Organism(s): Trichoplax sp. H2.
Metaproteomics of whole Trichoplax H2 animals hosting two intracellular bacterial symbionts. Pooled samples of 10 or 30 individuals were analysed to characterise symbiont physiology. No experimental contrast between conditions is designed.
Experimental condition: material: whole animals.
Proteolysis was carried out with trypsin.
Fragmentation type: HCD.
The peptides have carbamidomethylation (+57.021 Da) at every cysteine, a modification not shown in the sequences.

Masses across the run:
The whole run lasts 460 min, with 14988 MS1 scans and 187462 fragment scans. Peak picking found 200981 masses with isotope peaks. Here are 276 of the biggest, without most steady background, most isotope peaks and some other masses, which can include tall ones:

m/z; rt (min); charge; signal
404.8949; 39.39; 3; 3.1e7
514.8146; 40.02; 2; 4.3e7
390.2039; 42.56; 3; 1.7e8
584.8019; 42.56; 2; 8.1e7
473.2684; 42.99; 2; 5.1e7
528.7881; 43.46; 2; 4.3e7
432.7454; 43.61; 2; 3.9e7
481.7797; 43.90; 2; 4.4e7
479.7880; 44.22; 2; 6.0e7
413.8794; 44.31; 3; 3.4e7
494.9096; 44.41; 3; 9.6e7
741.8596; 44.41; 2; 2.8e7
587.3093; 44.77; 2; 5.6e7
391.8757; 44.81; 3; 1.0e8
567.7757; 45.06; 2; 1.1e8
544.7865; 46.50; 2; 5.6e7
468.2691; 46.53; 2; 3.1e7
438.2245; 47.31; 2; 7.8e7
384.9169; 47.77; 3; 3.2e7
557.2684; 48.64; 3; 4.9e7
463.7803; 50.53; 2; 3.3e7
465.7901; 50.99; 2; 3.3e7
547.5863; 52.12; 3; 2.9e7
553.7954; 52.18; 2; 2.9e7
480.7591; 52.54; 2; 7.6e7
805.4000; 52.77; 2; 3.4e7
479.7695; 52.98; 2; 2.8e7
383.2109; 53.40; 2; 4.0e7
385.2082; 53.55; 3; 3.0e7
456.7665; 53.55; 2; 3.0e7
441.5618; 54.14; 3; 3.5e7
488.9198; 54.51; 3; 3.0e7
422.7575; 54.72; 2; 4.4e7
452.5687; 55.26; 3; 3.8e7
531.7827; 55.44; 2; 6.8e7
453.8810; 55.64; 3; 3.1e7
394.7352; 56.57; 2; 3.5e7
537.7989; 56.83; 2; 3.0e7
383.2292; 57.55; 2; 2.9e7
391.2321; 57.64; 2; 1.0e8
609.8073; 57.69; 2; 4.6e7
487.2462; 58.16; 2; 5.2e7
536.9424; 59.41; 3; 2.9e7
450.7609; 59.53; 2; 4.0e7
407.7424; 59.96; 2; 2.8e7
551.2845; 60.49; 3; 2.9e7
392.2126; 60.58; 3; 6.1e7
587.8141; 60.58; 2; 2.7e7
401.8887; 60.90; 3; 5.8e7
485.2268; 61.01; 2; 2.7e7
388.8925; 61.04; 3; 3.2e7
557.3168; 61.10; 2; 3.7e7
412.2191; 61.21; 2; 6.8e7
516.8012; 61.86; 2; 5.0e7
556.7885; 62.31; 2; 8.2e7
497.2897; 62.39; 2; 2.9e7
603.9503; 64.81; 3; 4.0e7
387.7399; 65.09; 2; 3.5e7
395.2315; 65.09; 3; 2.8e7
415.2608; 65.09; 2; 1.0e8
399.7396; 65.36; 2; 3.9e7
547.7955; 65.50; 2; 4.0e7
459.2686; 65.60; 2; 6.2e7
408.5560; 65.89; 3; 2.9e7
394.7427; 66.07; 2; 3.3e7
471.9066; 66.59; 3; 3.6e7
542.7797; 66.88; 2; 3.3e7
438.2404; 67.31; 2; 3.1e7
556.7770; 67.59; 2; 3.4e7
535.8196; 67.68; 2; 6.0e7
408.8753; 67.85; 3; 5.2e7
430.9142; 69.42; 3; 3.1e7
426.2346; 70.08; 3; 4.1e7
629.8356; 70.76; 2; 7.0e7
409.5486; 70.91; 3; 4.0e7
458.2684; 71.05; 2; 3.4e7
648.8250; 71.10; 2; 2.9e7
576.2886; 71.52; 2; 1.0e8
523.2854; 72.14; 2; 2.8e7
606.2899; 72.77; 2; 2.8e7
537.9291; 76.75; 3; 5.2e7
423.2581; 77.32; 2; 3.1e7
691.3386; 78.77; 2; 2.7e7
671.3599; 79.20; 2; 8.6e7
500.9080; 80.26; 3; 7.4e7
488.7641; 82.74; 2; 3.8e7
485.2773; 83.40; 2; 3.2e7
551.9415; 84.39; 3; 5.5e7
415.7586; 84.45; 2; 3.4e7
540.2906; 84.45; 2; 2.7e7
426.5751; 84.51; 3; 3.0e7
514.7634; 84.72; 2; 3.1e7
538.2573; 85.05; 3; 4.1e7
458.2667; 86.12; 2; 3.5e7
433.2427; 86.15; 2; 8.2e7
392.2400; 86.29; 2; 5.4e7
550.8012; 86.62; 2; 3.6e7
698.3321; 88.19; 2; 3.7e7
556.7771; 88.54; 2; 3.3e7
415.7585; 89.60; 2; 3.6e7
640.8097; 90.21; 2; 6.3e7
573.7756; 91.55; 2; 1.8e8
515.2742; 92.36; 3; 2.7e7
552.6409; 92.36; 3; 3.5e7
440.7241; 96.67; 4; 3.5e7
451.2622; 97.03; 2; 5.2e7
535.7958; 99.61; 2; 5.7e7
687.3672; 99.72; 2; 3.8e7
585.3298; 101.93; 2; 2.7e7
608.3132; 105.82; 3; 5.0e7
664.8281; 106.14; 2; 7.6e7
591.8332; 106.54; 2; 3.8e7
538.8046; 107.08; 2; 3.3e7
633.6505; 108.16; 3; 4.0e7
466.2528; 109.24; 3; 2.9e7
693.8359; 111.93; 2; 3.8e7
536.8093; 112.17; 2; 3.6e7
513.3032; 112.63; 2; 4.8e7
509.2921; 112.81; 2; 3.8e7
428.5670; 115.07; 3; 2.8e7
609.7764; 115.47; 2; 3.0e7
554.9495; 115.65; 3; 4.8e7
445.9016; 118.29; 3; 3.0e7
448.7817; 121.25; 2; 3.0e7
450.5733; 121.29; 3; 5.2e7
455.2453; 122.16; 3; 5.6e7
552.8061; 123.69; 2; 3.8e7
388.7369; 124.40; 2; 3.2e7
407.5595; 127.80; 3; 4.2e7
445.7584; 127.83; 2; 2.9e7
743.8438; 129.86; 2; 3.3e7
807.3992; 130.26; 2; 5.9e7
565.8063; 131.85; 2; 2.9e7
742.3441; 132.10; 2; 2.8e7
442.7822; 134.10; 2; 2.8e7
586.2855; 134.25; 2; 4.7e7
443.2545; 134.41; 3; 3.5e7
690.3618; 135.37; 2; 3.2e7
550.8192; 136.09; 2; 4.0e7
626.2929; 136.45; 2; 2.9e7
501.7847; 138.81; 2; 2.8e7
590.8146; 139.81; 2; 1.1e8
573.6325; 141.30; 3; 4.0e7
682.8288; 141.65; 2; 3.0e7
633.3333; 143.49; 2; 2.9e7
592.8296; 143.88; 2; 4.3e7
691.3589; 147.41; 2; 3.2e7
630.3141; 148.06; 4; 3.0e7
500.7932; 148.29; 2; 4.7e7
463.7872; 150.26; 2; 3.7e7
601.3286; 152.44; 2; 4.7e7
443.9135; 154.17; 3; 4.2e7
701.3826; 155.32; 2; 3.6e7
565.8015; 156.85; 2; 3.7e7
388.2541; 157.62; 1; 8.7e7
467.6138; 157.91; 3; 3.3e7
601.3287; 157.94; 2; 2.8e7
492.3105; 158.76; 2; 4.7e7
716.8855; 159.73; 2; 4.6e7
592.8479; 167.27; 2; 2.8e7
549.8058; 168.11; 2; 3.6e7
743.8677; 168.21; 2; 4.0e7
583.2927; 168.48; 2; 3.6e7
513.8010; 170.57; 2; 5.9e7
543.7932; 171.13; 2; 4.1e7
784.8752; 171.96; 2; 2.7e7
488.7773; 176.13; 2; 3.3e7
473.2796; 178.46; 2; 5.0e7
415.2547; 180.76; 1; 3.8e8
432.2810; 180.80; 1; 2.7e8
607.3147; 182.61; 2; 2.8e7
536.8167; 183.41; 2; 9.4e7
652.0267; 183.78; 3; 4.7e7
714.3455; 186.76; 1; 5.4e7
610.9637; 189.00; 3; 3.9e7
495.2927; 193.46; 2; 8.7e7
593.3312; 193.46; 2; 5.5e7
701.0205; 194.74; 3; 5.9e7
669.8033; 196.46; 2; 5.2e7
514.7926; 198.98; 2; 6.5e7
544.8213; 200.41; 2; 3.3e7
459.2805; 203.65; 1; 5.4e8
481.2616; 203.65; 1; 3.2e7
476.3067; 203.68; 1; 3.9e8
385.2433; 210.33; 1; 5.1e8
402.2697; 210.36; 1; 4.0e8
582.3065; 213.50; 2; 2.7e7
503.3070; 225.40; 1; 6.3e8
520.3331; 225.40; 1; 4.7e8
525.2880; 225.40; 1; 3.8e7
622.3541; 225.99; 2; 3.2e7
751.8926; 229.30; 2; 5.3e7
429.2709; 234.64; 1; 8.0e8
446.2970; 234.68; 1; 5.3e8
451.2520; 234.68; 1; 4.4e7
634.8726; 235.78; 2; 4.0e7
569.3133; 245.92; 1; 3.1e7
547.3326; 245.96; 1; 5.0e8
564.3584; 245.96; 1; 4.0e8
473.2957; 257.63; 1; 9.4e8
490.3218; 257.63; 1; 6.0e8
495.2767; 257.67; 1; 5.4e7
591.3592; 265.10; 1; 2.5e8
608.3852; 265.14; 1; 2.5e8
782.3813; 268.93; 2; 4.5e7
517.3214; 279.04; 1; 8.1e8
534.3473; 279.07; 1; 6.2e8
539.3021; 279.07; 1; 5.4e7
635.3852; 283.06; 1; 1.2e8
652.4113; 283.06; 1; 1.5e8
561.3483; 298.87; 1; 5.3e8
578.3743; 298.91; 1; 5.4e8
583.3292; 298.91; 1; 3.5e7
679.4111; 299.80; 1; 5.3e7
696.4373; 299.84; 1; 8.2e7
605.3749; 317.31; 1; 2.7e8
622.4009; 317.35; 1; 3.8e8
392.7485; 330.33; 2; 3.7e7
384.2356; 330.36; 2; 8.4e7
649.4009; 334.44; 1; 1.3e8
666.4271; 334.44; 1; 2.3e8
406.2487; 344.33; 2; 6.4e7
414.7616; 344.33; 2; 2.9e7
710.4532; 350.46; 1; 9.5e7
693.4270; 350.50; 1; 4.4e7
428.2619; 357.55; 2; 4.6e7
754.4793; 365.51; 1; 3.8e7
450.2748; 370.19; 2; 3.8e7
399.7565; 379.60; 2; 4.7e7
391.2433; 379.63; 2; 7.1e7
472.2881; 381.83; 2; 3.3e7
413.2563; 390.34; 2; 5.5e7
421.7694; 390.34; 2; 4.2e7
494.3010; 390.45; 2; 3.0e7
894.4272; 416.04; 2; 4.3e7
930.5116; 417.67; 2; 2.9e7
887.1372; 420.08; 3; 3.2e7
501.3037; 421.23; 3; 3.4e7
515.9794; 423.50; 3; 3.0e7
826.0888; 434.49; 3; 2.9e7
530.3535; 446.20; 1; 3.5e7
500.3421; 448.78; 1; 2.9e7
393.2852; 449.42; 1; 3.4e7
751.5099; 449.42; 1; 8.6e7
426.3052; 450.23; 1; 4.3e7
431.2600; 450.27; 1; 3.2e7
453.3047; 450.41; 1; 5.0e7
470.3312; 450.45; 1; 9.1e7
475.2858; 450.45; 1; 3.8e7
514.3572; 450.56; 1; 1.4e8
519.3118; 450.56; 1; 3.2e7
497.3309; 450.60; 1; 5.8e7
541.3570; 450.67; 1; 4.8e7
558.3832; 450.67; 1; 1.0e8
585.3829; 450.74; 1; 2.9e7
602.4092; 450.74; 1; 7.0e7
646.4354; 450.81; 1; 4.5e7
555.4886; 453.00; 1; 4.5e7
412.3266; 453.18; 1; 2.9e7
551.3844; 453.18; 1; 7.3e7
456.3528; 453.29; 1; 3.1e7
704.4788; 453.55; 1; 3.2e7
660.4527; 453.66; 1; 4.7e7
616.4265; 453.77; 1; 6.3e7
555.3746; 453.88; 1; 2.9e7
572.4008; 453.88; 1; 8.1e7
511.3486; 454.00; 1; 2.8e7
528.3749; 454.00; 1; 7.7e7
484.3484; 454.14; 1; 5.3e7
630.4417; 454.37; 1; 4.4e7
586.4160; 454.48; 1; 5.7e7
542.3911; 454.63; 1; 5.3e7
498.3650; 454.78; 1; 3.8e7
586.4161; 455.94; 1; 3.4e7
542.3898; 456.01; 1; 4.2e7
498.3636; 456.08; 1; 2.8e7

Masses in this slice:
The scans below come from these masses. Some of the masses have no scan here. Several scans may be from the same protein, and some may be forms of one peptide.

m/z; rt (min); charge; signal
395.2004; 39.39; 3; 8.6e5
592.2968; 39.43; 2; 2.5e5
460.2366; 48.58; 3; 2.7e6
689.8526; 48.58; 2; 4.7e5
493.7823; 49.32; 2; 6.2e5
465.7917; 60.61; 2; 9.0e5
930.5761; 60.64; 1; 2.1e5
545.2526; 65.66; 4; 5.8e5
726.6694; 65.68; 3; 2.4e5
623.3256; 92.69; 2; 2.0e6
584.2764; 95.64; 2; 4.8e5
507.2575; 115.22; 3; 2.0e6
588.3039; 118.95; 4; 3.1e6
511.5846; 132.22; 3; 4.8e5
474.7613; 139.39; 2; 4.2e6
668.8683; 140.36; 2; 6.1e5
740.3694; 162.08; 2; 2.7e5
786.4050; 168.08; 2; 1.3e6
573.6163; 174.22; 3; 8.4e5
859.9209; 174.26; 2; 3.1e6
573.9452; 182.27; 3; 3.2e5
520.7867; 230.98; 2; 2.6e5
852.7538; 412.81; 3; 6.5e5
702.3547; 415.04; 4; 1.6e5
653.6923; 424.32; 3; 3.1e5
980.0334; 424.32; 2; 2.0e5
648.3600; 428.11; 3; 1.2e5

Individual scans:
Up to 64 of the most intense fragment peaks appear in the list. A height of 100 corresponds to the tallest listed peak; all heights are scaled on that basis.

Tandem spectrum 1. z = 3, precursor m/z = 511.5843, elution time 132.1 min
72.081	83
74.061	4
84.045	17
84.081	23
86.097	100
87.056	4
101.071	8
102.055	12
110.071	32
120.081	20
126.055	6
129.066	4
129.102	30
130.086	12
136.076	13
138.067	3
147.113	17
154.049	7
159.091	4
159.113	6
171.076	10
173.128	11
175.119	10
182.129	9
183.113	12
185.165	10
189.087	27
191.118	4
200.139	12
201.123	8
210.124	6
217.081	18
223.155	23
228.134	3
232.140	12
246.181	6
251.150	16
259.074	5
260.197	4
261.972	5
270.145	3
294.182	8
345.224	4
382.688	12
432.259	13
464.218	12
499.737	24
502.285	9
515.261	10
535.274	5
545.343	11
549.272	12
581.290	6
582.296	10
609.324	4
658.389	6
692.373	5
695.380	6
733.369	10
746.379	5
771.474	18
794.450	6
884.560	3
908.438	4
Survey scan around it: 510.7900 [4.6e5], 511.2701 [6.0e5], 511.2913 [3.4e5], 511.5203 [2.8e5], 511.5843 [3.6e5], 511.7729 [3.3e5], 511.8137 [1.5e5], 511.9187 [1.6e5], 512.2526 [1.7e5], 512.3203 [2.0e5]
Peak assignments:
mz,ion
147.113,y1
74.061,y1++
246.181,y2
609.324,y5
746.379,y6
515.261,y8++
217.081,b2
129.102,y1-H2O
130.086,y1-NH3
189.087,a2
72.081,V immonium
84.045,E-H2O immonium
84.081,K-NH3 immonium
102.055,E immonium
110.071,H immonium
136.076,Y immonium
159.091,W immonium
Sequence: SETSVPWHYAEVK
Est. probability: 99%
Source protein: EF-hand domain-containing protein (TRIADDRAFT_57496, B3RZL1, Trichoplax adhaerens)
Another precursor seems to contribute: LSEM(ox)LSLGR [z=2] - y1 175.119, b2 201.123, y2 232.140, y3 345.224, y4 432.259, y5 545.343, y6 692.373

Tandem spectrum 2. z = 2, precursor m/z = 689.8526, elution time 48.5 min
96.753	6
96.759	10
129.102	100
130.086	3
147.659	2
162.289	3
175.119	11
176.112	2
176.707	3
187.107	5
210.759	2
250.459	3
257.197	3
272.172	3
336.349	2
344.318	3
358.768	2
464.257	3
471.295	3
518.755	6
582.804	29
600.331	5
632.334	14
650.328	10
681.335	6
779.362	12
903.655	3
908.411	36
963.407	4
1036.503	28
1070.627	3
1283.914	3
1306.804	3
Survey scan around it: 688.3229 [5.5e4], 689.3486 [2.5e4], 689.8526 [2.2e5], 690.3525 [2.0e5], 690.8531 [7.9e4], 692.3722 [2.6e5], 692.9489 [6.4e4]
Peak assignments:
mz,ion
175.119,y1
464.257,y4
650.328,y6
779.362,y7
908.411,y8
1036.503,y9
518.755,y9++
582.804,y10++
632.334,y11++
471.295,b4
600.331,b5
187.107,a2
681.335,precursor-NH3++
257.197,internal KK
Sequence: DVKKEEGEAFAR
Est. probability: 99%
Source protein: Ras-related protein Rab-2A (TRIADDRAFT_30079, B3S6V0, Trichoplax adhaerens)

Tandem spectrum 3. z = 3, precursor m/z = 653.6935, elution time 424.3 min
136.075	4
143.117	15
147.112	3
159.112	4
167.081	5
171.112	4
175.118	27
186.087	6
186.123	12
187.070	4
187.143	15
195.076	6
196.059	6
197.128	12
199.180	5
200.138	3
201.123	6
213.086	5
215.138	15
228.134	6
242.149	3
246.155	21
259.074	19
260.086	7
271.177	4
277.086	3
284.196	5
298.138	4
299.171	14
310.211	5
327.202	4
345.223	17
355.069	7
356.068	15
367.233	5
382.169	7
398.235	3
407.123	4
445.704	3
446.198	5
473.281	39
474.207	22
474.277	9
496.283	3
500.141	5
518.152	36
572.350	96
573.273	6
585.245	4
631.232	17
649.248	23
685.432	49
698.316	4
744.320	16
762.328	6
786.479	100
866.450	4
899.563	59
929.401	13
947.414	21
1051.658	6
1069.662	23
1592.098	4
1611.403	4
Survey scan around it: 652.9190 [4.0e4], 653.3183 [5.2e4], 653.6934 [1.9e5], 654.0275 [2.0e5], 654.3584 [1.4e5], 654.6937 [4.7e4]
Peak assignments:
mz,ion
175.118,y1
246.155,y2
345.223,y3
473.281,y4
572.350,y5
685.432,y6
786.479,y7
899.563,y8
1069.662,y10
277.086,b2
649.248,b6
762.328,b7
947.414,b9
1051.658,y10-H2O
213.086,b2-CH4SO
259.074,b2-H2O
518.152,b5-H2O
585.245,b6-CH4SO
631.232,b6-H2O
744.320,b7-H2O
929.401,b9-H2O
143.117,internal GL-CO
171.112,internal GL
186.087,internal QG
187.143,internal LT-CO
197.128,internal LT-H2O
200.138,internal VQ-CO
215.138,internal LT
228.134,internal VQ
242.149,internal LQ
260.086,internal SGD
284.196,internal GLL
299.171,internal LQG
327.202,internal VQV
398.235,internal VQVA
407.123,internal M(ox)SGD
Sequence: EM(ox)SGDLLQGLLTLVQVAR
Est. probability: 99%
Source protein: Annexin (TRIADDRAFT_53595, B3RPM7, Trichoplax adhaerens)

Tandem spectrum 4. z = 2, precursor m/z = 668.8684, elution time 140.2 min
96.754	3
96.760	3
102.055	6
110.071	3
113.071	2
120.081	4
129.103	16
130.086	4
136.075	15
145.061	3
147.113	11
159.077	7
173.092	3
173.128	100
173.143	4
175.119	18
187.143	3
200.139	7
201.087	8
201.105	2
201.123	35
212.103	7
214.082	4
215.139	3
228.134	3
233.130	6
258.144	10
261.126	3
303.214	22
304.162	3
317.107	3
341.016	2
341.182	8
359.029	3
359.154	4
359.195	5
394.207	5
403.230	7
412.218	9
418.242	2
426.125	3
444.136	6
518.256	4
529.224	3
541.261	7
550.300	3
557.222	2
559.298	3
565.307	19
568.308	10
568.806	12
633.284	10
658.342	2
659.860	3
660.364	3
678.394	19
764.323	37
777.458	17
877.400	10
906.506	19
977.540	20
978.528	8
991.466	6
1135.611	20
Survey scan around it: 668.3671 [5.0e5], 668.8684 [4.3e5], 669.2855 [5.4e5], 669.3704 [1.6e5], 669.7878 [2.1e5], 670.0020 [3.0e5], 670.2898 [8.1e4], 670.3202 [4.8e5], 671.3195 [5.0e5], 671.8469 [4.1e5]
Peak assignments:
mz,ion
147.113,y1
303.214,y2
418.242,y3
565.307,y4
678.394,y5
777.458,y6
906.506,y7
977.540,y8
1135.611,y10
568.308,y10++
201.123,b2
258.144,b3
359.195,b4
658.342,b7
129.103,y1-H2O
130.086,y1-NH3
559.298,y10-H2O++
341.182,b4-H2O
412.218,b5-H2O
541.261,b6-H2O
173.128,a2
659.860,precursor-NH3++
159.077,internal GT
173.092,internal TA
201.087,internal AE
359.154,internal GTAE
102.055,E immonium
120.081,F immonium
568.806,y10++ iso1
660.364,precursor-NH3++ iso1
Sequence: SLGTAEVIFDRK isolated at M+1
Est. probability: 90%
Source protein: RRM domain-containing protein (TRIADDRAFT_53742, B3RQ16, Trichoplax adhaerens)
Another precursor seems to contribute: GSSDNIMDDVER [z=2] - b2 145.061, y1 175.119, y2 304.162, y3 403.230, y4 518.256, y5 633.284, y6 764.323

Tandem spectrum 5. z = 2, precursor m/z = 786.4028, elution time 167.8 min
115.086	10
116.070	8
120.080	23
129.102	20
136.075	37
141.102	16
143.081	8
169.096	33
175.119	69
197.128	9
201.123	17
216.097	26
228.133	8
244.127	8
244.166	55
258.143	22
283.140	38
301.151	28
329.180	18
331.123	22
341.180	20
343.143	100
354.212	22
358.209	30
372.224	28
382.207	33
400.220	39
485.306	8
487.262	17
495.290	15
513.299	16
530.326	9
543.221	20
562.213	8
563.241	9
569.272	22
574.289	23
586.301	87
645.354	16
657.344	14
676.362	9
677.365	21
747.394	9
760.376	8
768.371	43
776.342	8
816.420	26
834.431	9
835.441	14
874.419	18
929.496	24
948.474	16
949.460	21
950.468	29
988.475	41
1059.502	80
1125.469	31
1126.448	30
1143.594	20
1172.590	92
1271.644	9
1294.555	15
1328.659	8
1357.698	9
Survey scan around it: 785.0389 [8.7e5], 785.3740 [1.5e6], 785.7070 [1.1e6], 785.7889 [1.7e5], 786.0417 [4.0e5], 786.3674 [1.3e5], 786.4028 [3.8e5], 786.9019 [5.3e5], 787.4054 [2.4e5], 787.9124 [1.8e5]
Peak assignments:
mz,ion
175.119,y1
530.326,y4
645.354,y5
760.376,y6
874.419,y7
988.475,y8
1059.502,y9
1172.590,y10
1271.644,y11
1328.659,y12
143.081,b2
244.127,b3
301.151,b4
400.220,b5
513.299,b6
283.140,b4-H2O
382.207,b5-H2O
495.290,b6-H2O
115.086,a2
372.224,a5
485.306,a6
258.143,internal TGV
329.180,internal ATGV
Sequence: AATGVLANNDDELIR
Est. probability: 99%
Source protein: Annexin (TRIADDRAFT_53595, B3RPM7, Trichoplax adhaerens)
Another precursor seems to contribute: SQDVDVIEISPSQR [z=2] - b2 216.097, b3 331.123, y4 487.262, y5 574.289, y7 816.420, y8 929.496, y10 1143.594

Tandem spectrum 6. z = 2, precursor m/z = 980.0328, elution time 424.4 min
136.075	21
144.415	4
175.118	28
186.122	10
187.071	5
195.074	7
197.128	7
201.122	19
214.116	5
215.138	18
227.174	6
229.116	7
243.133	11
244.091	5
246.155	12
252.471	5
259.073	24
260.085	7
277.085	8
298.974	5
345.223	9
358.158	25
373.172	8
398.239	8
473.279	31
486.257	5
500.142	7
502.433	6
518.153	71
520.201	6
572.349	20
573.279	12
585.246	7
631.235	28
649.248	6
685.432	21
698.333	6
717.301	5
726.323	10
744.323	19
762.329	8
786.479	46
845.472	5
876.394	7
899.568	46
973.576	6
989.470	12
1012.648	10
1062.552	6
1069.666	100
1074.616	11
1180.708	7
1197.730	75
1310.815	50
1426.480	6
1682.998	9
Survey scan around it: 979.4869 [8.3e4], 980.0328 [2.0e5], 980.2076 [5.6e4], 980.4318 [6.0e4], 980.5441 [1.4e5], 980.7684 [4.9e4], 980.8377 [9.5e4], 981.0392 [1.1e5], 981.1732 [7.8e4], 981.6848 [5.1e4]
The same neutral mass as scan 3, in a different charge state and at about the same time. Shared peaks include that scan's y2, y3, y4, y5, y6, y7, y8 and y10.
Peak assignments:
mz,ion
175.118,y1
246.155,y2
345.223,y3
473.279,y4
572.349,y5
685.432,y6
786.479,y7
899.568,y8
1012.648,y9
1069.666,y10
1197.730,y11
1310.815,y12
277.085,b2
649.248,b6
762.329,b7
1180.708,y11-NH3
259.073,b2-H2O
518.153,b5-H2O
585.246,b6-CH4SO
631.235,b6-H2O
698.333,b7-CH4SO
744.323,b7-H2O
197.128,internal LT-H2O
201.122,internal DL-CO
215.138,internal LT
227.174,internal LL
229.116,internal DL
260.085,internal SGD
373.172,internal SGDL
398.239,internal VQVA
Sequence: EM(ox)SGDLLQGLLTLVQVAR
Est. probability: 99%
Source protein: Annexin (TRIADDRAFT_53595, B3RPM7, Trichoplax adhaerens)

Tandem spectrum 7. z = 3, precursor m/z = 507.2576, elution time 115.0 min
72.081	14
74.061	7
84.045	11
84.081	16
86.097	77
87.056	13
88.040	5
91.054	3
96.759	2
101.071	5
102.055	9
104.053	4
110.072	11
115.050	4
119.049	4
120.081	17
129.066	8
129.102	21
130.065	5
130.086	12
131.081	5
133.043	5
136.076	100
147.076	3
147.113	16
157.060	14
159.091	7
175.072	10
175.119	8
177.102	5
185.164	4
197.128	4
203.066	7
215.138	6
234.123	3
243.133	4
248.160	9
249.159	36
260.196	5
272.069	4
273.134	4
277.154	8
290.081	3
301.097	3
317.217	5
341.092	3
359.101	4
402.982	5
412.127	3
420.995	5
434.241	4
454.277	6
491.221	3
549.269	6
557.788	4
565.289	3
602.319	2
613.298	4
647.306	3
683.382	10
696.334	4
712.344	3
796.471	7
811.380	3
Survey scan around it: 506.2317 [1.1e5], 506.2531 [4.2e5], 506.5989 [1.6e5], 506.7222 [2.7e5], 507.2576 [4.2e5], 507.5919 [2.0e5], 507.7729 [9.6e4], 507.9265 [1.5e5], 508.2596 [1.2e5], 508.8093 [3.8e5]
Peak assignments:
mz,ion
147.113,y1
74.061,y1++
260.196,y2
317.217,y3
454.277,y4
683.382,y6
796.471,y7
557.788,y10++
277.154,b2
129.102,y1-H2O
130.086,y1-NH3
549.269,y10-NH3++
613.298,y11-H2O++
249.159,a2
197.128,internal LT-H2O
215.138,internal LT
243.133,internal LE
272.069,internal EC-H2O
290.081,internal EC
84.045,E-H2O immonium
84.081,K-NH3 immonium
86.097,L/I immonium
101.071,Q immonium
102.055,E immonium
110.072,H immonium
133.043,C(cam) immonium
136.076,Y immonium
Sequence: YLECSALTQHGLK
Est. probability: 99%
Source protein: Uncharacterized protein (TRIADDRAFT_49916, B3RPW9, Trichoplax adhaerens)

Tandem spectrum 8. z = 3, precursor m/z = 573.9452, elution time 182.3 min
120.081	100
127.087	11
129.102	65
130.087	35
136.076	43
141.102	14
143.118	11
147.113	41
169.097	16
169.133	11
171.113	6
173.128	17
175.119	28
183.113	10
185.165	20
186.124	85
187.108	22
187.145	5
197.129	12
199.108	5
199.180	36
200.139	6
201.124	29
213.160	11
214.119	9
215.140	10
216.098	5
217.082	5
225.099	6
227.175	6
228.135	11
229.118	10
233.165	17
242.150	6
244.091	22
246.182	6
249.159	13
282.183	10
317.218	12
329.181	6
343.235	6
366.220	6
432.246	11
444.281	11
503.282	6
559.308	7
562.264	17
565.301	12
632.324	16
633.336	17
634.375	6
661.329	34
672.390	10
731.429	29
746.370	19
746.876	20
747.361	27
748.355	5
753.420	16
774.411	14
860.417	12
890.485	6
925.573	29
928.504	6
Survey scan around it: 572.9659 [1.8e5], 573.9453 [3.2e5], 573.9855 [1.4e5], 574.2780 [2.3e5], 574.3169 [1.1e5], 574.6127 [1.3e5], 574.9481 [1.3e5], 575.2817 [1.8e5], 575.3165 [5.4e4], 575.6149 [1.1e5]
Peak assignments:
mz,ion
147.113,y1
317.218,y3
432.246,y4
503.282,y5
632.324,y6
746.370,y7
242.150,b2
860.417,b8
129.102,y1-H2O
130.087,y1-NH3
329.181,a3
244.091,internal DGA
120.081,F immonium
Sequence: IQDGAFDINNEAN(deam)GIK
Est. probability: 99%
Source protein: Ras-related protein Rab-2A (TRIADDRAFT_30079, B3S6V0, Trichoplax adhaerens)

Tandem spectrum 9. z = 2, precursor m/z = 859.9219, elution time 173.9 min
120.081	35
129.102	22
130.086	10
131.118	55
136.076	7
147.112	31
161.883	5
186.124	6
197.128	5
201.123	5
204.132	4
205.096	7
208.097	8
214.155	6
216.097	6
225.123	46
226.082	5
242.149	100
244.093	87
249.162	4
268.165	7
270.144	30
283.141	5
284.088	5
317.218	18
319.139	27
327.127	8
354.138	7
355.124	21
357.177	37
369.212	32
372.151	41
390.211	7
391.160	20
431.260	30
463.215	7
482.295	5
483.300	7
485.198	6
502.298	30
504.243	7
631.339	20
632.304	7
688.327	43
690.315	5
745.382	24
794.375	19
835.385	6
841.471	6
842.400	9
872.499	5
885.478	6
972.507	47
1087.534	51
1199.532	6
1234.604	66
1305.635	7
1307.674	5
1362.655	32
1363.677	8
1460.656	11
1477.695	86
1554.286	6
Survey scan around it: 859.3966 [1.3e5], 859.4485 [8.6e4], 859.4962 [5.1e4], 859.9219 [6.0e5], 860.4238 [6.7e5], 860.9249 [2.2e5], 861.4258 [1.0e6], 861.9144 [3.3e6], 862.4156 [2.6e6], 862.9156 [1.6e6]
Against scan 8, this peptide measures about 0.98 Da lighter. Shared peaks include that scan's b2, y1 and y3. Shifted by that mass: that scan's y4 to 431.260, y5 to 502.298, y6 to 631.339, y7 to 745.382.
Peak assignments:
mz,ion
147.112,y1
317.218,y3
431.260,y4
502.298,y5
631.339,y6
745.382,y7
972.507,y9
1087.534,y10
1234.604,y11
1305.635,y12
1362.655,y13
1477.695,y14
242.149,b2
357.177,b3
632.304,b6
129.102,y1-H2O
130.086,y1-NH3
1460.656,y14-NH3
794.375,y15-H2O++
225.123,b2-NH3
842.400,b8-H2O
1199.532,b11-H2O
214.155,a2
216.097,internal QD-CO
244.093,internal QD
372.151,internal QDGA
391.160,internal DGAF
120.081,F immonium
Sequence: IQDGAFDINNEANGIK
Est. probability: 99%
Source protein: Ras-related protein Rab-2A (TRIADDRAFT_30079, B3S6V0, Trichoplax adhaerens)

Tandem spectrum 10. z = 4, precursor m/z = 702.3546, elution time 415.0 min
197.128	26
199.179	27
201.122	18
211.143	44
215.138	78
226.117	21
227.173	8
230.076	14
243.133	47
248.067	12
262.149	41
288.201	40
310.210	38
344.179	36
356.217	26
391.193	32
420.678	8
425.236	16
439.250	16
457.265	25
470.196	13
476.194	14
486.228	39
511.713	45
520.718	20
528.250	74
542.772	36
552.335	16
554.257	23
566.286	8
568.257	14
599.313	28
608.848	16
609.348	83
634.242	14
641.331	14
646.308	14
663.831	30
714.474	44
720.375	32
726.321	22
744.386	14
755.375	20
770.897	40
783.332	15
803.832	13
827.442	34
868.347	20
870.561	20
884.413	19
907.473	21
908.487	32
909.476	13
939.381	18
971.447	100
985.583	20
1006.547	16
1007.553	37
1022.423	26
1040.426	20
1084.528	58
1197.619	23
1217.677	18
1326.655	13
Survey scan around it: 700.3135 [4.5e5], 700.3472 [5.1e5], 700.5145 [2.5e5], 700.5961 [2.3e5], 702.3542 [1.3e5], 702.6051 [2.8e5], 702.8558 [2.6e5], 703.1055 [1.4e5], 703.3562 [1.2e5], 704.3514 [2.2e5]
Peak assignments:
mz,ion
262.149,y2
391.193,y3
528.250,y4
641.331,y5
755.375,y6
884.413,y7
971.447,y8
486.228,y8++
1084.528,y9
542.772,y9++
1197.619,y10
599.313,y10++
1326.655,y11
663.831,y11++
720.375,y12++
770.897,y13++
827.442,y14++
248.067,b2
634.242,b5
868.347,b7
939.381,b8
470.196,b8++
1040.426,b9
520.718,b9++
1022.423,b9-H2O
511.713,b9-H2O++
568.257,b10-H2O++
909.476,b16-H2O++
197.128,internal TL-H2O
199.179,internal LL-CO
201.122,internal LS
215.138,internal TL
227.173,internal LL
243.133,internal LE
344.179,internal TLE
356.217,internal LEL
457.265,internal LTLE
Sequence: SCKEEYAATLLTLELLSENIHESR
Est. probability: 99%
Source protein: SH3 domain-binding protein 5-like protein (TRIADDRAFT_55099, B3RQS5, Trichoplax adhaerens)

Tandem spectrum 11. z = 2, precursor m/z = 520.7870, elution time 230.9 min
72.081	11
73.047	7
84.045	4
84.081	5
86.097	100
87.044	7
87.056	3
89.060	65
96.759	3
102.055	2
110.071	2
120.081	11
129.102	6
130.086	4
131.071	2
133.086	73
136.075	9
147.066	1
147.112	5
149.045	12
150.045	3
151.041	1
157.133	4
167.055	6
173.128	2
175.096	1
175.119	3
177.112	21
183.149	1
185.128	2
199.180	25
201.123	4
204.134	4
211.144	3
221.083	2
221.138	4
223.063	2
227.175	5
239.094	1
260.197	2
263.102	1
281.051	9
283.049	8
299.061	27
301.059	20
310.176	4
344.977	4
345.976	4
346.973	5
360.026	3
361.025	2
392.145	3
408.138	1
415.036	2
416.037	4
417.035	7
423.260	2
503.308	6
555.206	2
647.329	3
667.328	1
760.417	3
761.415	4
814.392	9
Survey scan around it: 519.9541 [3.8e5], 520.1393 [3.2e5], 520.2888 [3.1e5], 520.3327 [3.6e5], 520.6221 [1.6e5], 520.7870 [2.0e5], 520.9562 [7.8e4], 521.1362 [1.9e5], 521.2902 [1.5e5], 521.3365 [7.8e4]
Peak assignments:
mz,ion
147.112,y1
260.197,y2
423.260,y3
667.328,y5
814.392,y6
227.175,b2
129.102,y1-H2O
130.086,y1-NH3
199.180,a2
392.145,internal FDE
408.138,internal DEY
555.206,internal FDEY
84.045,E-H2O immonium
84.081,K-NH3 immonium
86.097,L/I immonium
102.055,E immonium
120.081,F immonium
136.075,Y immonium
Sequence: LIFDEYIK
Est. probability: 99%
Source protein: Annexin (TRIADDRAFT_53595, B3RPM7, Trichoplax adhaerens)

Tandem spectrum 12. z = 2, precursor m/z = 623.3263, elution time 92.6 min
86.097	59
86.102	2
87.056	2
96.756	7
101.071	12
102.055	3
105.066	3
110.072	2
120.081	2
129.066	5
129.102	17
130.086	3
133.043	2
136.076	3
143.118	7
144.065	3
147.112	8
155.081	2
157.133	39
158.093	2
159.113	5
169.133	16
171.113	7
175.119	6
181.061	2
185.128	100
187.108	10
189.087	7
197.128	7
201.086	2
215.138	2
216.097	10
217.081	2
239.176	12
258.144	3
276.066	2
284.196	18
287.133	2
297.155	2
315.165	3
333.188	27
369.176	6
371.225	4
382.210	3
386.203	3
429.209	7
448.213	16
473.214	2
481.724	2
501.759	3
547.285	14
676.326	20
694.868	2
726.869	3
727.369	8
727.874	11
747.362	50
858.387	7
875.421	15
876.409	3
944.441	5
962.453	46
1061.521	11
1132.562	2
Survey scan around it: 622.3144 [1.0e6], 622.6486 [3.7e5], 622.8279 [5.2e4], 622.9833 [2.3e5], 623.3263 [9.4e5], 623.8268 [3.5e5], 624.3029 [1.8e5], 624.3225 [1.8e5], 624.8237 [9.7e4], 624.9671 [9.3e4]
Peak assignments:
mz,ion
175.119,y1
333.188,y3
448.213,y4
547.285,y5
676.326,y6
747.362,y7
875.421,y8
962.453,y9
1061.521,y10
1132.562,y11
185.128,b2
284.196,b3
371.225,b4
158.093,y1-NH3
858.387,y8-NH3
429.209,y8-H2O++
944.441,y9-H2O
473.214,y9-NH3++
157.133,a2
143.118,internal AV-CO
159.113,internal VS-CO
171.113,internal AV
187.108,internal VS
189.087,internal DT-CO
201.086,internal AE
216.097,internal SQ
217.081,internal DT
258.144,internal AVS
287.133,internal SQA
297.155,internal VSQ-H2O
315.165,internal VSQ
386.203,internal AVSQ
86.097,L/I immonium
101.071,Q immonium
102.055,E immonium
Sequence: IAVSQAEVDTGR
Est. probability: 99%
Source protein: Annexin (TRIADDRAFT_53595, B3RPM7, Trichoplax adhaerens)

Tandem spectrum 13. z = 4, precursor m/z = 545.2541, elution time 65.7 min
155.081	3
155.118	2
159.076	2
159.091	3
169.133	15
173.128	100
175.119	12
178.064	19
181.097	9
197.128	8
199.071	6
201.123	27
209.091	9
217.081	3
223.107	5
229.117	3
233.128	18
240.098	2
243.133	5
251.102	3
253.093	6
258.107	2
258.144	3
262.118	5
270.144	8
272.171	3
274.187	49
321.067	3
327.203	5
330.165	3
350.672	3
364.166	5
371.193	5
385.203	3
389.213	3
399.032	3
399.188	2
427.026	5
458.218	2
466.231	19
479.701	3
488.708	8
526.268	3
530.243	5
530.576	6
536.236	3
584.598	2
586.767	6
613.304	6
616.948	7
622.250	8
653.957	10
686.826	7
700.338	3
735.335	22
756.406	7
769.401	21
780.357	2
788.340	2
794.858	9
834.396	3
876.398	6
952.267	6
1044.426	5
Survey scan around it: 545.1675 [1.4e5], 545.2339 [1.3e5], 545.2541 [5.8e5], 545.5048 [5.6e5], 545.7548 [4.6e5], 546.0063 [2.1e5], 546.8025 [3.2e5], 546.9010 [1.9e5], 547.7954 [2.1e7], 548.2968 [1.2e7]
Peak assignments:
mz,ion
175.119,y1
274.187,y2
389.213,y3
526.268,y4
613.304,y5
700.338,y6
350.672,y6++
1044.426,y9
586.767,y10++
686.826,y12++
458.218,y12+++
794.858,y14++
530.243,y14+++
876.398,y15++
584.598,y15+++
616.948,y16+++
201.123,b2
330.165,b3
788.340,b7-H2O
173.128,a2
199.071,internal SE-H2O
217.081,internal SE
223.107,internal YS-CO
229.117,internal VE
251.102,internal YS
253.093,internal HD
530.576,y14+++ iso1
Sequence: TVEPYSETVKDNDSSHDVR
Est. probability: 99%
Source protein: EF-hand domain-containing protein (TRIADDRAFT_57496, B3RZL1, Trichoplax adhaerens)

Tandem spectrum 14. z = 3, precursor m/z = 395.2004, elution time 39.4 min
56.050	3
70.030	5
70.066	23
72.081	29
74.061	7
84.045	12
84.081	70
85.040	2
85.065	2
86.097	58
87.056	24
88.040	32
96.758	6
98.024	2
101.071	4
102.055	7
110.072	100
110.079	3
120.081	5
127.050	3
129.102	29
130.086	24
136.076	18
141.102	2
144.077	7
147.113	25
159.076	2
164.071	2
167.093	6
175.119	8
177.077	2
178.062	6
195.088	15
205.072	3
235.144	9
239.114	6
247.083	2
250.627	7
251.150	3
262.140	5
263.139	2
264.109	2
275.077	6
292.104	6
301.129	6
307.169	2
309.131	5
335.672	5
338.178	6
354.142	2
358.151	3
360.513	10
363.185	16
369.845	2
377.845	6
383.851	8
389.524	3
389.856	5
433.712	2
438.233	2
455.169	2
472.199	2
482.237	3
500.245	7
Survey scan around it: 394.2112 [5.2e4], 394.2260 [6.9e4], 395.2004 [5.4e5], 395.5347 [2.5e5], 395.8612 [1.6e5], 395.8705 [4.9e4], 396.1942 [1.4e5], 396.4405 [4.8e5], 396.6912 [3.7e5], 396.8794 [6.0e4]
Peak assignments:
mz,ion
147.113,y1
74.061,y1++
262.140,y2
363.185,y3
500.245,y4
250.627,y4++
307.169,y5++
438.233,y7++
338.178,y8+++
309.131,b3
472.199,b4
129.102,y1-H2O
130.086,y1-NH3
482.237,y4-H2O
292.104,b3-NH3
455.169,b4-NH3
87.056,a1
144.077,a2
389.524,precursor-NH3+++
167.093,internal GH-CO
195.088,internal GH
235.144,internal YV-CO
239.114,internal HT
251.150,internal IH
263.139,internal YV
301.129,internal HY
354.142,internal HTD
358.151,internal GHY
72.081,V immonium
84.081,K-NH3 immonium
86.097,L/I immonium
88.040,D immonium
110.072,H immonium
136.076,Y immonium
Sequence: NGHYVIHTDK
Est. probability: 99%
Source protein: Fibrinogen C-terminal domain-containing protein (TRIADDRAFT_59876, B3S6P2, Trichoplax adhaerens)

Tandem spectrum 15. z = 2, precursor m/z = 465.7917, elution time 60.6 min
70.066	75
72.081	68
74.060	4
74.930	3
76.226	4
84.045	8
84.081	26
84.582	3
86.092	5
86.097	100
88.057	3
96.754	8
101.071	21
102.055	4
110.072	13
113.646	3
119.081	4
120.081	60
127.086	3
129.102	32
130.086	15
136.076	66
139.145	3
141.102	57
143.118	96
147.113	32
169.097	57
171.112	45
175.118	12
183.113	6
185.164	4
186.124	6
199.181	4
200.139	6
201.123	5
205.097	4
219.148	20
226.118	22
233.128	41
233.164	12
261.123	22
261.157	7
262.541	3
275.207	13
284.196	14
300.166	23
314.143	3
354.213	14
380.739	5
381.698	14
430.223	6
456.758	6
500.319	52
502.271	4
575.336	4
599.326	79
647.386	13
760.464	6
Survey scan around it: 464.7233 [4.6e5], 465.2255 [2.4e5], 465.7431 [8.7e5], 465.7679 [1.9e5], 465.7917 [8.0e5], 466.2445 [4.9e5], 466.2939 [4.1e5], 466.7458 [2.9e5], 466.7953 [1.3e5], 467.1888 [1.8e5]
Peak assignments:
mz,ion
147.113,y1
275.207,y2
500.319,y4
647.386,y5
760.464,y6
380.739,y6++
171.112,b2
284.196,b3
129.102,y1-H2O
130.086,y1-NH3
143.118,a2
226.118,internal PQ
233.164,internal LF-CO
261.157,internal LF
354.213,internal PQK
70.066,P immonium
72.081,V immonium
84.045,Q-NH3 immonium
84.081,K-NH3 immonium
86.097,L/I immonium
101.071,Q immonium
120.081,F immonium
Sequence: AVLFPQKK
Est. probability: 99%
Source protein: Uncharacterized protein (TRIADDRAFT_49916, B3RPW9, Trichoplax adhaerens)

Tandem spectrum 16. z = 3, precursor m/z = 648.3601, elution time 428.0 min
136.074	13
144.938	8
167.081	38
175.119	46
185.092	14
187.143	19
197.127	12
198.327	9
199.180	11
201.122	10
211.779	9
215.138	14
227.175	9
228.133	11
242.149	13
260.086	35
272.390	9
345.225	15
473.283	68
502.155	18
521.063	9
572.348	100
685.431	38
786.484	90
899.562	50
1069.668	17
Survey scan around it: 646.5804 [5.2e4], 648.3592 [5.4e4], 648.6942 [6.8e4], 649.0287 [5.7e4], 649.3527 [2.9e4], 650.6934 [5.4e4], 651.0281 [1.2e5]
Against scan 6, this peptide measures about 15.99 Da lighter. Recurring here: that scan's y1, y3, y4, y5, y6, y7, y8 and y10.
Peak assignments:
mz,ion
175.119,y1
345.225,y3
473.283,y4
572.348,y5
685.431,y6
786.484,y7
899.562,y8
1069.668,y10
502.155,b5-H2O
187.143,internal LT-CO
197.127,internal LT-H2O
199.180,internal LL-CO
215.138,internal LT
227.175,internal LL
228.133,internal VQ
242.149,internal LQ
260.086,internal SGD
Sequence: EMSGDLLQGLLTLVQVAR
Est. probability: 90%
Source protein: Annexin (TRIADDRAFT_53595, B3RPM7, Trichoplax adhaerens)

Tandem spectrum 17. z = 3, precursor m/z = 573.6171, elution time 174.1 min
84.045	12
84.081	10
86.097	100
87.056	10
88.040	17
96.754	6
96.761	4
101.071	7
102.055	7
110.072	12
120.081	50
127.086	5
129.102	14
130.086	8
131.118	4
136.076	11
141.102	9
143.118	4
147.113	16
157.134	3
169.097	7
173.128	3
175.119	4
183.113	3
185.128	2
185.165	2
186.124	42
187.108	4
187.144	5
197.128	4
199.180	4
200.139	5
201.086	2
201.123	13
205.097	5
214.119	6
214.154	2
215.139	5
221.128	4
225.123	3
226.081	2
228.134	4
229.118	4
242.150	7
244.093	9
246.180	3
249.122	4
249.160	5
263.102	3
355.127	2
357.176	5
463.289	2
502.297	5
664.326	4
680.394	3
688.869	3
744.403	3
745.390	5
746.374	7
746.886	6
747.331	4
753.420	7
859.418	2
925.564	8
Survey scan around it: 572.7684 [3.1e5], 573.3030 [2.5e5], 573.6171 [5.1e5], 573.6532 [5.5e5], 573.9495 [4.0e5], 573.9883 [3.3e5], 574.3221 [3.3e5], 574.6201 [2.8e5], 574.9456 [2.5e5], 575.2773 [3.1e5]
The same neutral mass as scan 9, at another charge and at about the same time. Recurring here: scan 9's b2, b3, y1, y5 and y7.
Peak assignments:
mz,ion
147.113,y1
502.297,y5
745.390,y7
859.418,y8
242.150,b2
357.176,b3
747.331,b7
129.102,y1-H2O
130.086,y1-NH3
225.123,b2-NH3
214.154,a2
244.093,internal DGA
84.045,E-H2O immonium
84.081,K-NH3 immonium
86.097,L/I immonium
87.056,N immonium
88.040,D immonium
101.071,Q immonium
102.055,E immonium
120.081,F immonium
Sequence: IQDGAFDINNEANGIK
Est. probability: 90%
Source protein: Ras-related protein Rab-2A (TRIADDRAFT_30079, B3S6V0, Trichoplax adhaerens)

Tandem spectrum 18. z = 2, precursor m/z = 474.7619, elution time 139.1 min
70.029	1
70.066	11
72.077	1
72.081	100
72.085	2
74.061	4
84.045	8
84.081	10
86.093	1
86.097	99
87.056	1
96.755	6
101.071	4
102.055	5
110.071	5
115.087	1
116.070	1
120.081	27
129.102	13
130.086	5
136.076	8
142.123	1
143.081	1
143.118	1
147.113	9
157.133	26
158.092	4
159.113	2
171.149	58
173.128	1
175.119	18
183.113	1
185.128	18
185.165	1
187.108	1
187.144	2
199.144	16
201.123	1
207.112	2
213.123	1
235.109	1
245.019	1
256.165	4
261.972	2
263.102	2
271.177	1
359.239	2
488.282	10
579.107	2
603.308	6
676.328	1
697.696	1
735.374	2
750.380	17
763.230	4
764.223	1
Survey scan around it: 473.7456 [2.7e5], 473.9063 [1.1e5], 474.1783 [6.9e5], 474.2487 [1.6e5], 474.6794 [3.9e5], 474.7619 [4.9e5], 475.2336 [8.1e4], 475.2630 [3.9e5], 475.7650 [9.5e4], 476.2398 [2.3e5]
Peak assignments:
mz,ion
175.119,y1
359.239,y3
488.282,y4
603.308,y5
750.380,y6
199.144,b2
158.092,y1-NH3
271.177,y2-NH3
171.149,a2
157.133,internal AI-CO
185.128,internal AI
235.109,internal FD-CO
263.102,internal FD
72.081,V immonium
84.045,E-H2O immonium
86.097,L/I immonium
102.055,E immonium
120.081,F immonium
Sequence: VVFDEAIR
Est. probability: 99%
Source protein: Uncharacterized protein (TRIADDRAFT_49916, B3RPW9, Trichoplax adhaerens)

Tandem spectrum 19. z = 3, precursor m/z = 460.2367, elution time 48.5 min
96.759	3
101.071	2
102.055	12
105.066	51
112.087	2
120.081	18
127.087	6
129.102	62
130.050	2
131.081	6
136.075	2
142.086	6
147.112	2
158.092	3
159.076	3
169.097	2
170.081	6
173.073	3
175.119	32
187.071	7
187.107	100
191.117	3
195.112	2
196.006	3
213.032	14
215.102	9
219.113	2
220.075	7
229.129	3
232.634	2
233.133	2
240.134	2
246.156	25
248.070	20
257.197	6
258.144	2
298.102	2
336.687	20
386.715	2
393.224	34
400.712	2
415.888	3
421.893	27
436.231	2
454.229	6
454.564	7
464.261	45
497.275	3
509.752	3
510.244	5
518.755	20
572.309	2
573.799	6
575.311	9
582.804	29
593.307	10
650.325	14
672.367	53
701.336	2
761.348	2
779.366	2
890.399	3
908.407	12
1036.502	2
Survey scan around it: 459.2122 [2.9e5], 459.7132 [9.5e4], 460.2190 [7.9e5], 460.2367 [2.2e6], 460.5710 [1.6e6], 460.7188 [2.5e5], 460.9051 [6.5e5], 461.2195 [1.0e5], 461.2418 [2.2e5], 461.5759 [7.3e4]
The same neutral mass as scan 2, in a different charge state and at about the same time. Shared peaks include scan 2's y1, y4, y6, y7, y8, y9, y9++ and y10++.
Peak assignments:
mz,ion
175.119,y1
246.156,y2
393.224,y3
464.261,y4
232.634,y4++
593.307,y5
650.325,y6
779.366,y7
908.407,y8
1036.502,y9
518.755,y9++
582.804,y10++
421.893,y11+++
215.102,b2
158.092,y1-NH3
229.129,y2-NH3
890.399,y8-H2O
509.752,y9-H2O++
510.244,y9-NH3++
573.799,y10-H2O++
187.107,a2
454.229,precursor-H2O+++
454.564,precursor-NH3+++
159.076,internal EG-CO
187.071,internal EG
191.117,internal AF-CO
219.113,internal AF
240.134,internal KE-H2O
257.197,internal KK
258.144,internal KE
102.055,E immonium
112.087,R-NH3 immonium
120.081,F immonium
Sequence: DVKKEEGEAFAR
Est. probability: 99%
Source protein: Ras-related protein Rab-2A (TRIADDRAFT_30079, B3S6V0, Trichoplax adhaerens)

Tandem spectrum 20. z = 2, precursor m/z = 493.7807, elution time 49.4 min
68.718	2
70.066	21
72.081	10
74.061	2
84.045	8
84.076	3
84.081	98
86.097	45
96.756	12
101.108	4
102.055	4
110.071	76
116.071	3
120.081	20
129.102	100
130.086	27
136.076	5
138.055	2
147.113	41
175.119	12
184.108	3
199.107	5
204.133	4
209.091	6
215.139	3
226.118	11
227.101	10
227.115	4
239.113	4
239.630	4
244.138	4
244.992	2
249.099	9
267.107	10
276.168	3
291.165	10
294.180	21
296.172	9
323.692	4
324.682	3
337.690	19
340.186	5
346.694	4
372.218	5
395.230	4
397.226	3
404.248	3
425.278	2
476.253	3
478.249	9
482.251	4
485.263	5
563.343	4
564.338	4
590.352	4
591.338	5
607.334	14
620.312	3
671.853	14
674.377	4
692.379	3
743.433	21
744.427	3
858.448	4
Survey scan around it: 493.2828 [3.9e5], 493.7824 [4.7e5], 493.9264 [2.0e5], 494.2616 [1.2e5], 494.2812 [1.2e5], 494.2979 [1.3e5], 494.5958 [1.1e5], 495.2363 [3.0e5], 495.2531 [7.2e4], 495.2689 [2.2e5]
Peak assignments:
mz,ion
147.113,y1
204.133,y2
291.165,y3
404.248,y4
323.692,y6++
743.433,y7
372.218,y7++
858.448,y8
129.102,y1-H2O
130.086,y1-NH3
226.118,b2-H2O
227.101,b2-NH3
340.186,b6-NH3++
101.108,a1
485.263,precursor-NH3++
70.066,P immonium
84.045,E-H2O immonium
84.081,K-NH3 immonium
86.097,L/I immonium
102.055,E immonium
Sequence: KDPEIISGK
Est. probability: 95%
Source protein: Mitochondrial pyruvate carrier (TRIADDRAFT_25971, B3RWD5, Trichoplax adhaerens)

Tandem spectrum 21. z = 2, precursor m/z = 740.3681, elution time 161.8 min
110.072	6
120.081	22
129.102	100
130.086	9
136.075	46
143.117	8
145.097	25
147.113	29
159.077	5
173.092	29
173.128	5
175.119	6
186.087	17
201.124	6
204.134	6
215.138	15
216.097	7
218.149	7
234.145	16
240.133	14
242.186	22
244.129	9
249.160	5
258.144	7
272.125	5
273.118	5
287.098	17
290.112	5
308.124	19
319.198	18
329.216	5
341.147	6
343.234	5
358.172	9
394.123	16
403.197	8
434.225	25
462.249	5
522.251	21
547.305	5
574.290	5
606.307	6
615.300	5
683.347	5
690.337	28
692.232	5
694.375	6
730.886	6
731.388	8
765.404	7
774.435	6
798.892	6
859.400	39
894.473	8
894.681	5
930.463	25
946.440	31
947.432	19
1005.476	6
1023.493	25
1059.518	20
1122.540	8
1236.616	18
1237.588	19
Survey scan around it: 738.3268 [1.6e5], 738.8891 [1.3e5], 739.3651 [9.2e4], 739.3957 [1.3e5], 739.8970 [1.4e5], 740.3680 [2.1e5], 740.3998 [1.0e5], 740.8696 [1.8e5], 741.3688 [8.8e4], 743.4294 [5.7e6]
Peak assignments:
mz,ion
147.113,y1
218.149,y2
319.198,y3
434.225,y4
547.305,y5
694.375,y6
765.404,y7
1023.493,y9
1236.616,y11
173.092,b2
244.129,b3
358.172,b4
129.102,y1-H2O
130.086,y1-NH3
201.124,y2-NH3
1005.476,y9-H2O
341.147,b4-NH3
145.097,a2
120.081,F immonium
Sequence: TAANVEEAFIN(deam)TAK
Est. probability: 99%
Source protein: Ras-related protein Rab-2A (TRIADDRAFT_30079, B3S6V0, Trichoplax adhaerens)

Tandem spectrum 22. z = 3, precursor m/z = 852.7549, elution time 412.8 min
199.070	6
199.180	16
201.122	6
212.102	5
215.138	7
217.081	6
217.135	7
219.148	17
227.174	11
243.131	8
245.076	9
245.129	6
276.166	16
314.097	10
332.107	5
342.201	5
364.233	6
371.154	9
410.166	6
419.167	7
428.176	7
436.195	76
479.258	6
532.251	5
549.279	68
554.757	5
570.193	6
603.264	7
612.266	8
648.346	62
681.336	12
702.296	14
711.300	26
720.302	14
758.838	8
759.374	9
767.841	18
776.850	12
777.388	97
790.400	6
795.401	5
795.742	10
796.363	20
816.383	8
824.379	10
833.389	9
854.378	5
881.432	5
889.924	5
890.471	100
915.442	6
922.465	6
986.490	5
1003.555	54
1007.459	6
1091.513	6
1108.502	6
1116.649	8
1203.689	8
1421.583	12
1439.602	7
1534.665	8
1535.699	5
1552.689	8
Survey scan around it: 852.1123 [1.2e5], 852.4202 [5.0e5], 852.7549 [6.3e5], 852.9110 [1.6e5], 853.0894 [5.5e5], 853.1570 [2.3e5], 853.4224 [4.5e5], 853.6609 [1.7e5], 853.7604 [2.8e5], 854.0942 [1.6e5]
Peak assignments:
mz,ion
276.166,y2
436.195,y3
549.279,y4
648.346,y5
777.388,y6
890.471,y7
1003.555,y8
1116.649,y9
227.174,b2
364.233,b3
479.258,b4
681.336,b6
796.363,b7
1007.459,b10
1108.502,b11
554.757,b11++
612.266,b12++
1439.602,b14
720.302,b14++
1552.689,b15
776.850,b15++
833.389,b16++
889.924,b17++
419.167,y3-NH3
532.251,y4-NH3
759.374,y6-H2O
603.264,b12-H2O++
1421.583,b14-H2O
711.300,b14-H2O++
1534.665,b15-H2O
767.841,b15-H2O++
824.379,b16-H2O++
199.180,a2
199.070,internal TD-H2O
201.122,internal SL
212.102,internal GPG
215.138,internal LE-CO
217.081,internal TD
243.131,internal LE
245.076,internal DE
314.097,internal DES-H2O
332.107,internal DES
342.201,internal LEV
371.154,internal PGTD
Sequence: LLHDAMDGPGTDESLLLEVLCTR isolated at M+1
Est. probability: 99%
Source protein: Annexin (TRIADDRAFT_53595, B3RPM7, Trichoplax adhaerens)

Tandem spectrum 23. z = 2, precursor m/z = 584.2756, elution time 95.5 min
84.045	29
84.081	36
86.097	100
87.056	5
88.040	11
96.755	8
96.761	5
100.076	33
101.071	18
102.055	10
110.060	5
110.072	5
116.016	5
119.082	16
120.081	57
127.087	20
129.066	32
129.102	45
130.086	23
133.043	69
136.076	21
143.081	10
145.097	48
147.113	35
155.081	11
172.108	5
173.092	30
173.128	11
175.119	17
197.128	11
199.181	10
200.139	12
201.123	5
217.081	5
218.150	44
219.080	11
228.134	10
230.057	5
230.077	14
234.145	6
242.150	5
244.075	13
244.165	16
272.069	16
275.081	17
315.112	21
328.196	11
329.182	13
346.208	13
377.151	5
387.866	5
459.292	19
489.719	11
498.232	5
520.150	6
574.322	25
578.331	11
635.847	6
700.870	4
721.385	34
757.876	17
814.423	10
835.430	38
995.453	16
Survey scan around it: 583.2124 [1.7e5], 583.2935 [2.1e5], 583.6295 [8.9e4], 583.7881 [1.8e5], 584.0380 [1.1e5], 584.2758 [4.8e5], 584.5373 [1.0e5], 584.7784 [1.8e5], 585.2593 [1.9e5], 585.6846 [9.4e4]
Peak assignments:
mz,ion
147.113,y1
218.150,y2
346.208,y3
459.292,y4
574.322,y5
721.385,y6
835.430,y7
995.453,y8
498.232,y8++
173.092,b2
129.102,y1-H2O
130.086,y1-NH3
200.139,y2-H2O
201.123,y2-NH3
328.196,y3-H2O
329.182,y3-NH3
489.719,y8-NH3++
155.081,b2-H2O
315.112,b3-H2O
145.097,a2
242.150,internal LQ
275.081,internal CN
84.045,Q-NH3 immonium
84.081,K-NH3 immonium
86.097,L/I immonium
87.056,N immonium
88.040,D immonium
101.071,Q immonium
120.081,F immonium
133.043,C(cam) immonium
Sequence: ATCNFDLQAK
Est. probability: 99%
Source protein: Fibrinogen C-terminal domain-containing protein (TRIADDRAFT_59876, B3S6P2, Trichoplax adhaerens)

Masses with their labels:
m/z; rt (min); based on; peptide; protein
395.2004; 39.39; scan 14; NGHYVIHTDK; Fibrinogen C-terminal domain-containing protein (B3S6P2)
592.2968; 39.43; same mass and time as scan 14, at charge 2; NGHYVIHTDK; Fibrinogen C-terminal domain-containing protein (B3S6P2)
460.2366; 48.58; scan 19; DVKKEEGEAFAR; Ras-related protein Rab-2A (B3S6V0)
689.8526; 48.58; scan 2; DVKKEEGEAFAR; Ras-related protein Rab-2A (B3S6V0)
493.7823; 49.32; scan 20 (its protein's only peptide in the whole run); KDPEIISGK; Mitochondrial pyruvate carrier (B3RWD5) (rests on one peptide)
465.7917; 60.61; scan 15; AVLFPQKK; Uncharacterized protein (B3RPW9)
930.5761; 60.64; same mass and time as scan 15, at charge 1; AVLFPQKK; Uncharacterized protein (B3RPW9)
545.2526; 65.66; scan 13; TVEPYSETVKDNDSSHDVR; EF-hand domain-containing protein (B3RZL1)
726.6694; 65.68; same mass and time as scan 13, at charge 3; TVEPYSETVKDNDSSHDVR; EF-hand domain-containing protein (B3RZL1)
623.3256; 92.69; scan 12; IAVSQAEVDTGR; Annexin (B3RPM7)
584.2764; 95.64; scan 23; ATCNFDLQAK; Fibrinogen C-terminal domain-containing protein (B3S6P2)
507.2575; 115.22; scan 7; YLECSALTQHGLK; Uncharacterized protein (B3RPW9)
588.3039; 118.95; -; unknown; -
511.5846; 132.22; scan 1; SETSVPWHYAEVK; EF-hand domain-containing protein (B3RZL1)
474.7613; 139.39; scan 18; VVFDEAIR; Uncharacterized protein (B3RPW9)
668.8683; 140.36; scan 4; SLGTAEVIFDRK isolated at M+1; RRM domain-containing protein (B3RQ16)
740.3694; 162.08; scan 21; TAANVEEAFIN(deam)TAK; Ras-related protein Rab-2A (B3S6V0)
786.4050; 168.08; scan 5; AATGVLANNDDELIR; Annexin (B3RPM7)
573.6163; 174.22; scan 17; IQDGAFDINNEANGIK; Ras-related protein Rab-2A (B3S6V0)
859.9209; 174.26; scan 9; IQDGAFDINNEANGIK; Ras-related protein Rab-2A (B3S6V0)
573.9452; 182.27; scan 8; IQDGAFDINNEAN(deam)GIK; Ras-related protein Rab-2A (B3S6V0)
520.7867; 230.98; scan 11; LIFDEYIK; Annexin (B3RPM7)
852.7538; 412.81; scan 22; LLHDAMDGPGTDESLLLEVLCTR isolated at M+1; Annexin (B3RPM7)
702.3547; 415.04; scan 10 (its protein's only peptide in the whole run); SCKEEYAATLLTLELLSENIHESR; SH3 domain-binding protein 5-like protein (B3RQS5) (rests on one peptide)
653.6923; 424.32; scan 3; EM(ox)SGDLLQGLLTLVQVAR; Annexin (B3RPM7)
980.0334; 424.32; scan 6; EM(ox)SGDLLQGLLTLVQVAR; Annexin (B3RPM7)
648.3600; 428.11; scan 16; EMSGDLLQGLLTLVQVAR; Annexin (B3RPM7)

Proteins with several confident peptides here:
- Scans 1 and 13: 2 peptides of EF-hand domain-containing protein (TRIADDRAFT_57496, B3RZL1, Trichoplax adhaerens). These scans cover residues 242-254 and 486-504 of its 515 residues.
- Scans 2, 8, 9, 17, 19 and 21: 3 peptides of Ras-related protein Rab-2A (TRIADDRAFT_30079, B3S6V0, Trichoplax adhaerens). These scans cover residues 128-139, 152-165 and 171-186 of its 210 residues.
- Scans 3, 5, 6, 11, 12, 16 and 22: 5 peptides of Annexin (TRIADDRAFT_53595, B3RPM7, Trichoplax adhaerens). These scans cover residues 94-116, 207-214, 227-244 and 256-282 of its 318 residues.
- Scans 7, 15 and 18: 3 peptides of Uncharacterized protein (TRIADDRAFT_49916, B3RPW9, Trichoplax adhaerens). These scans cover residues 154-182 of its 193 residues.
- Scans 14 and 23: 2 peptides of Fibrinogen C-terminal domain-containing protein (TRIADDRAFT_59876, B3S6P2, Trichoplax adhaerens). These scans cover residues 43-52 and 135-144 of its 270 residues.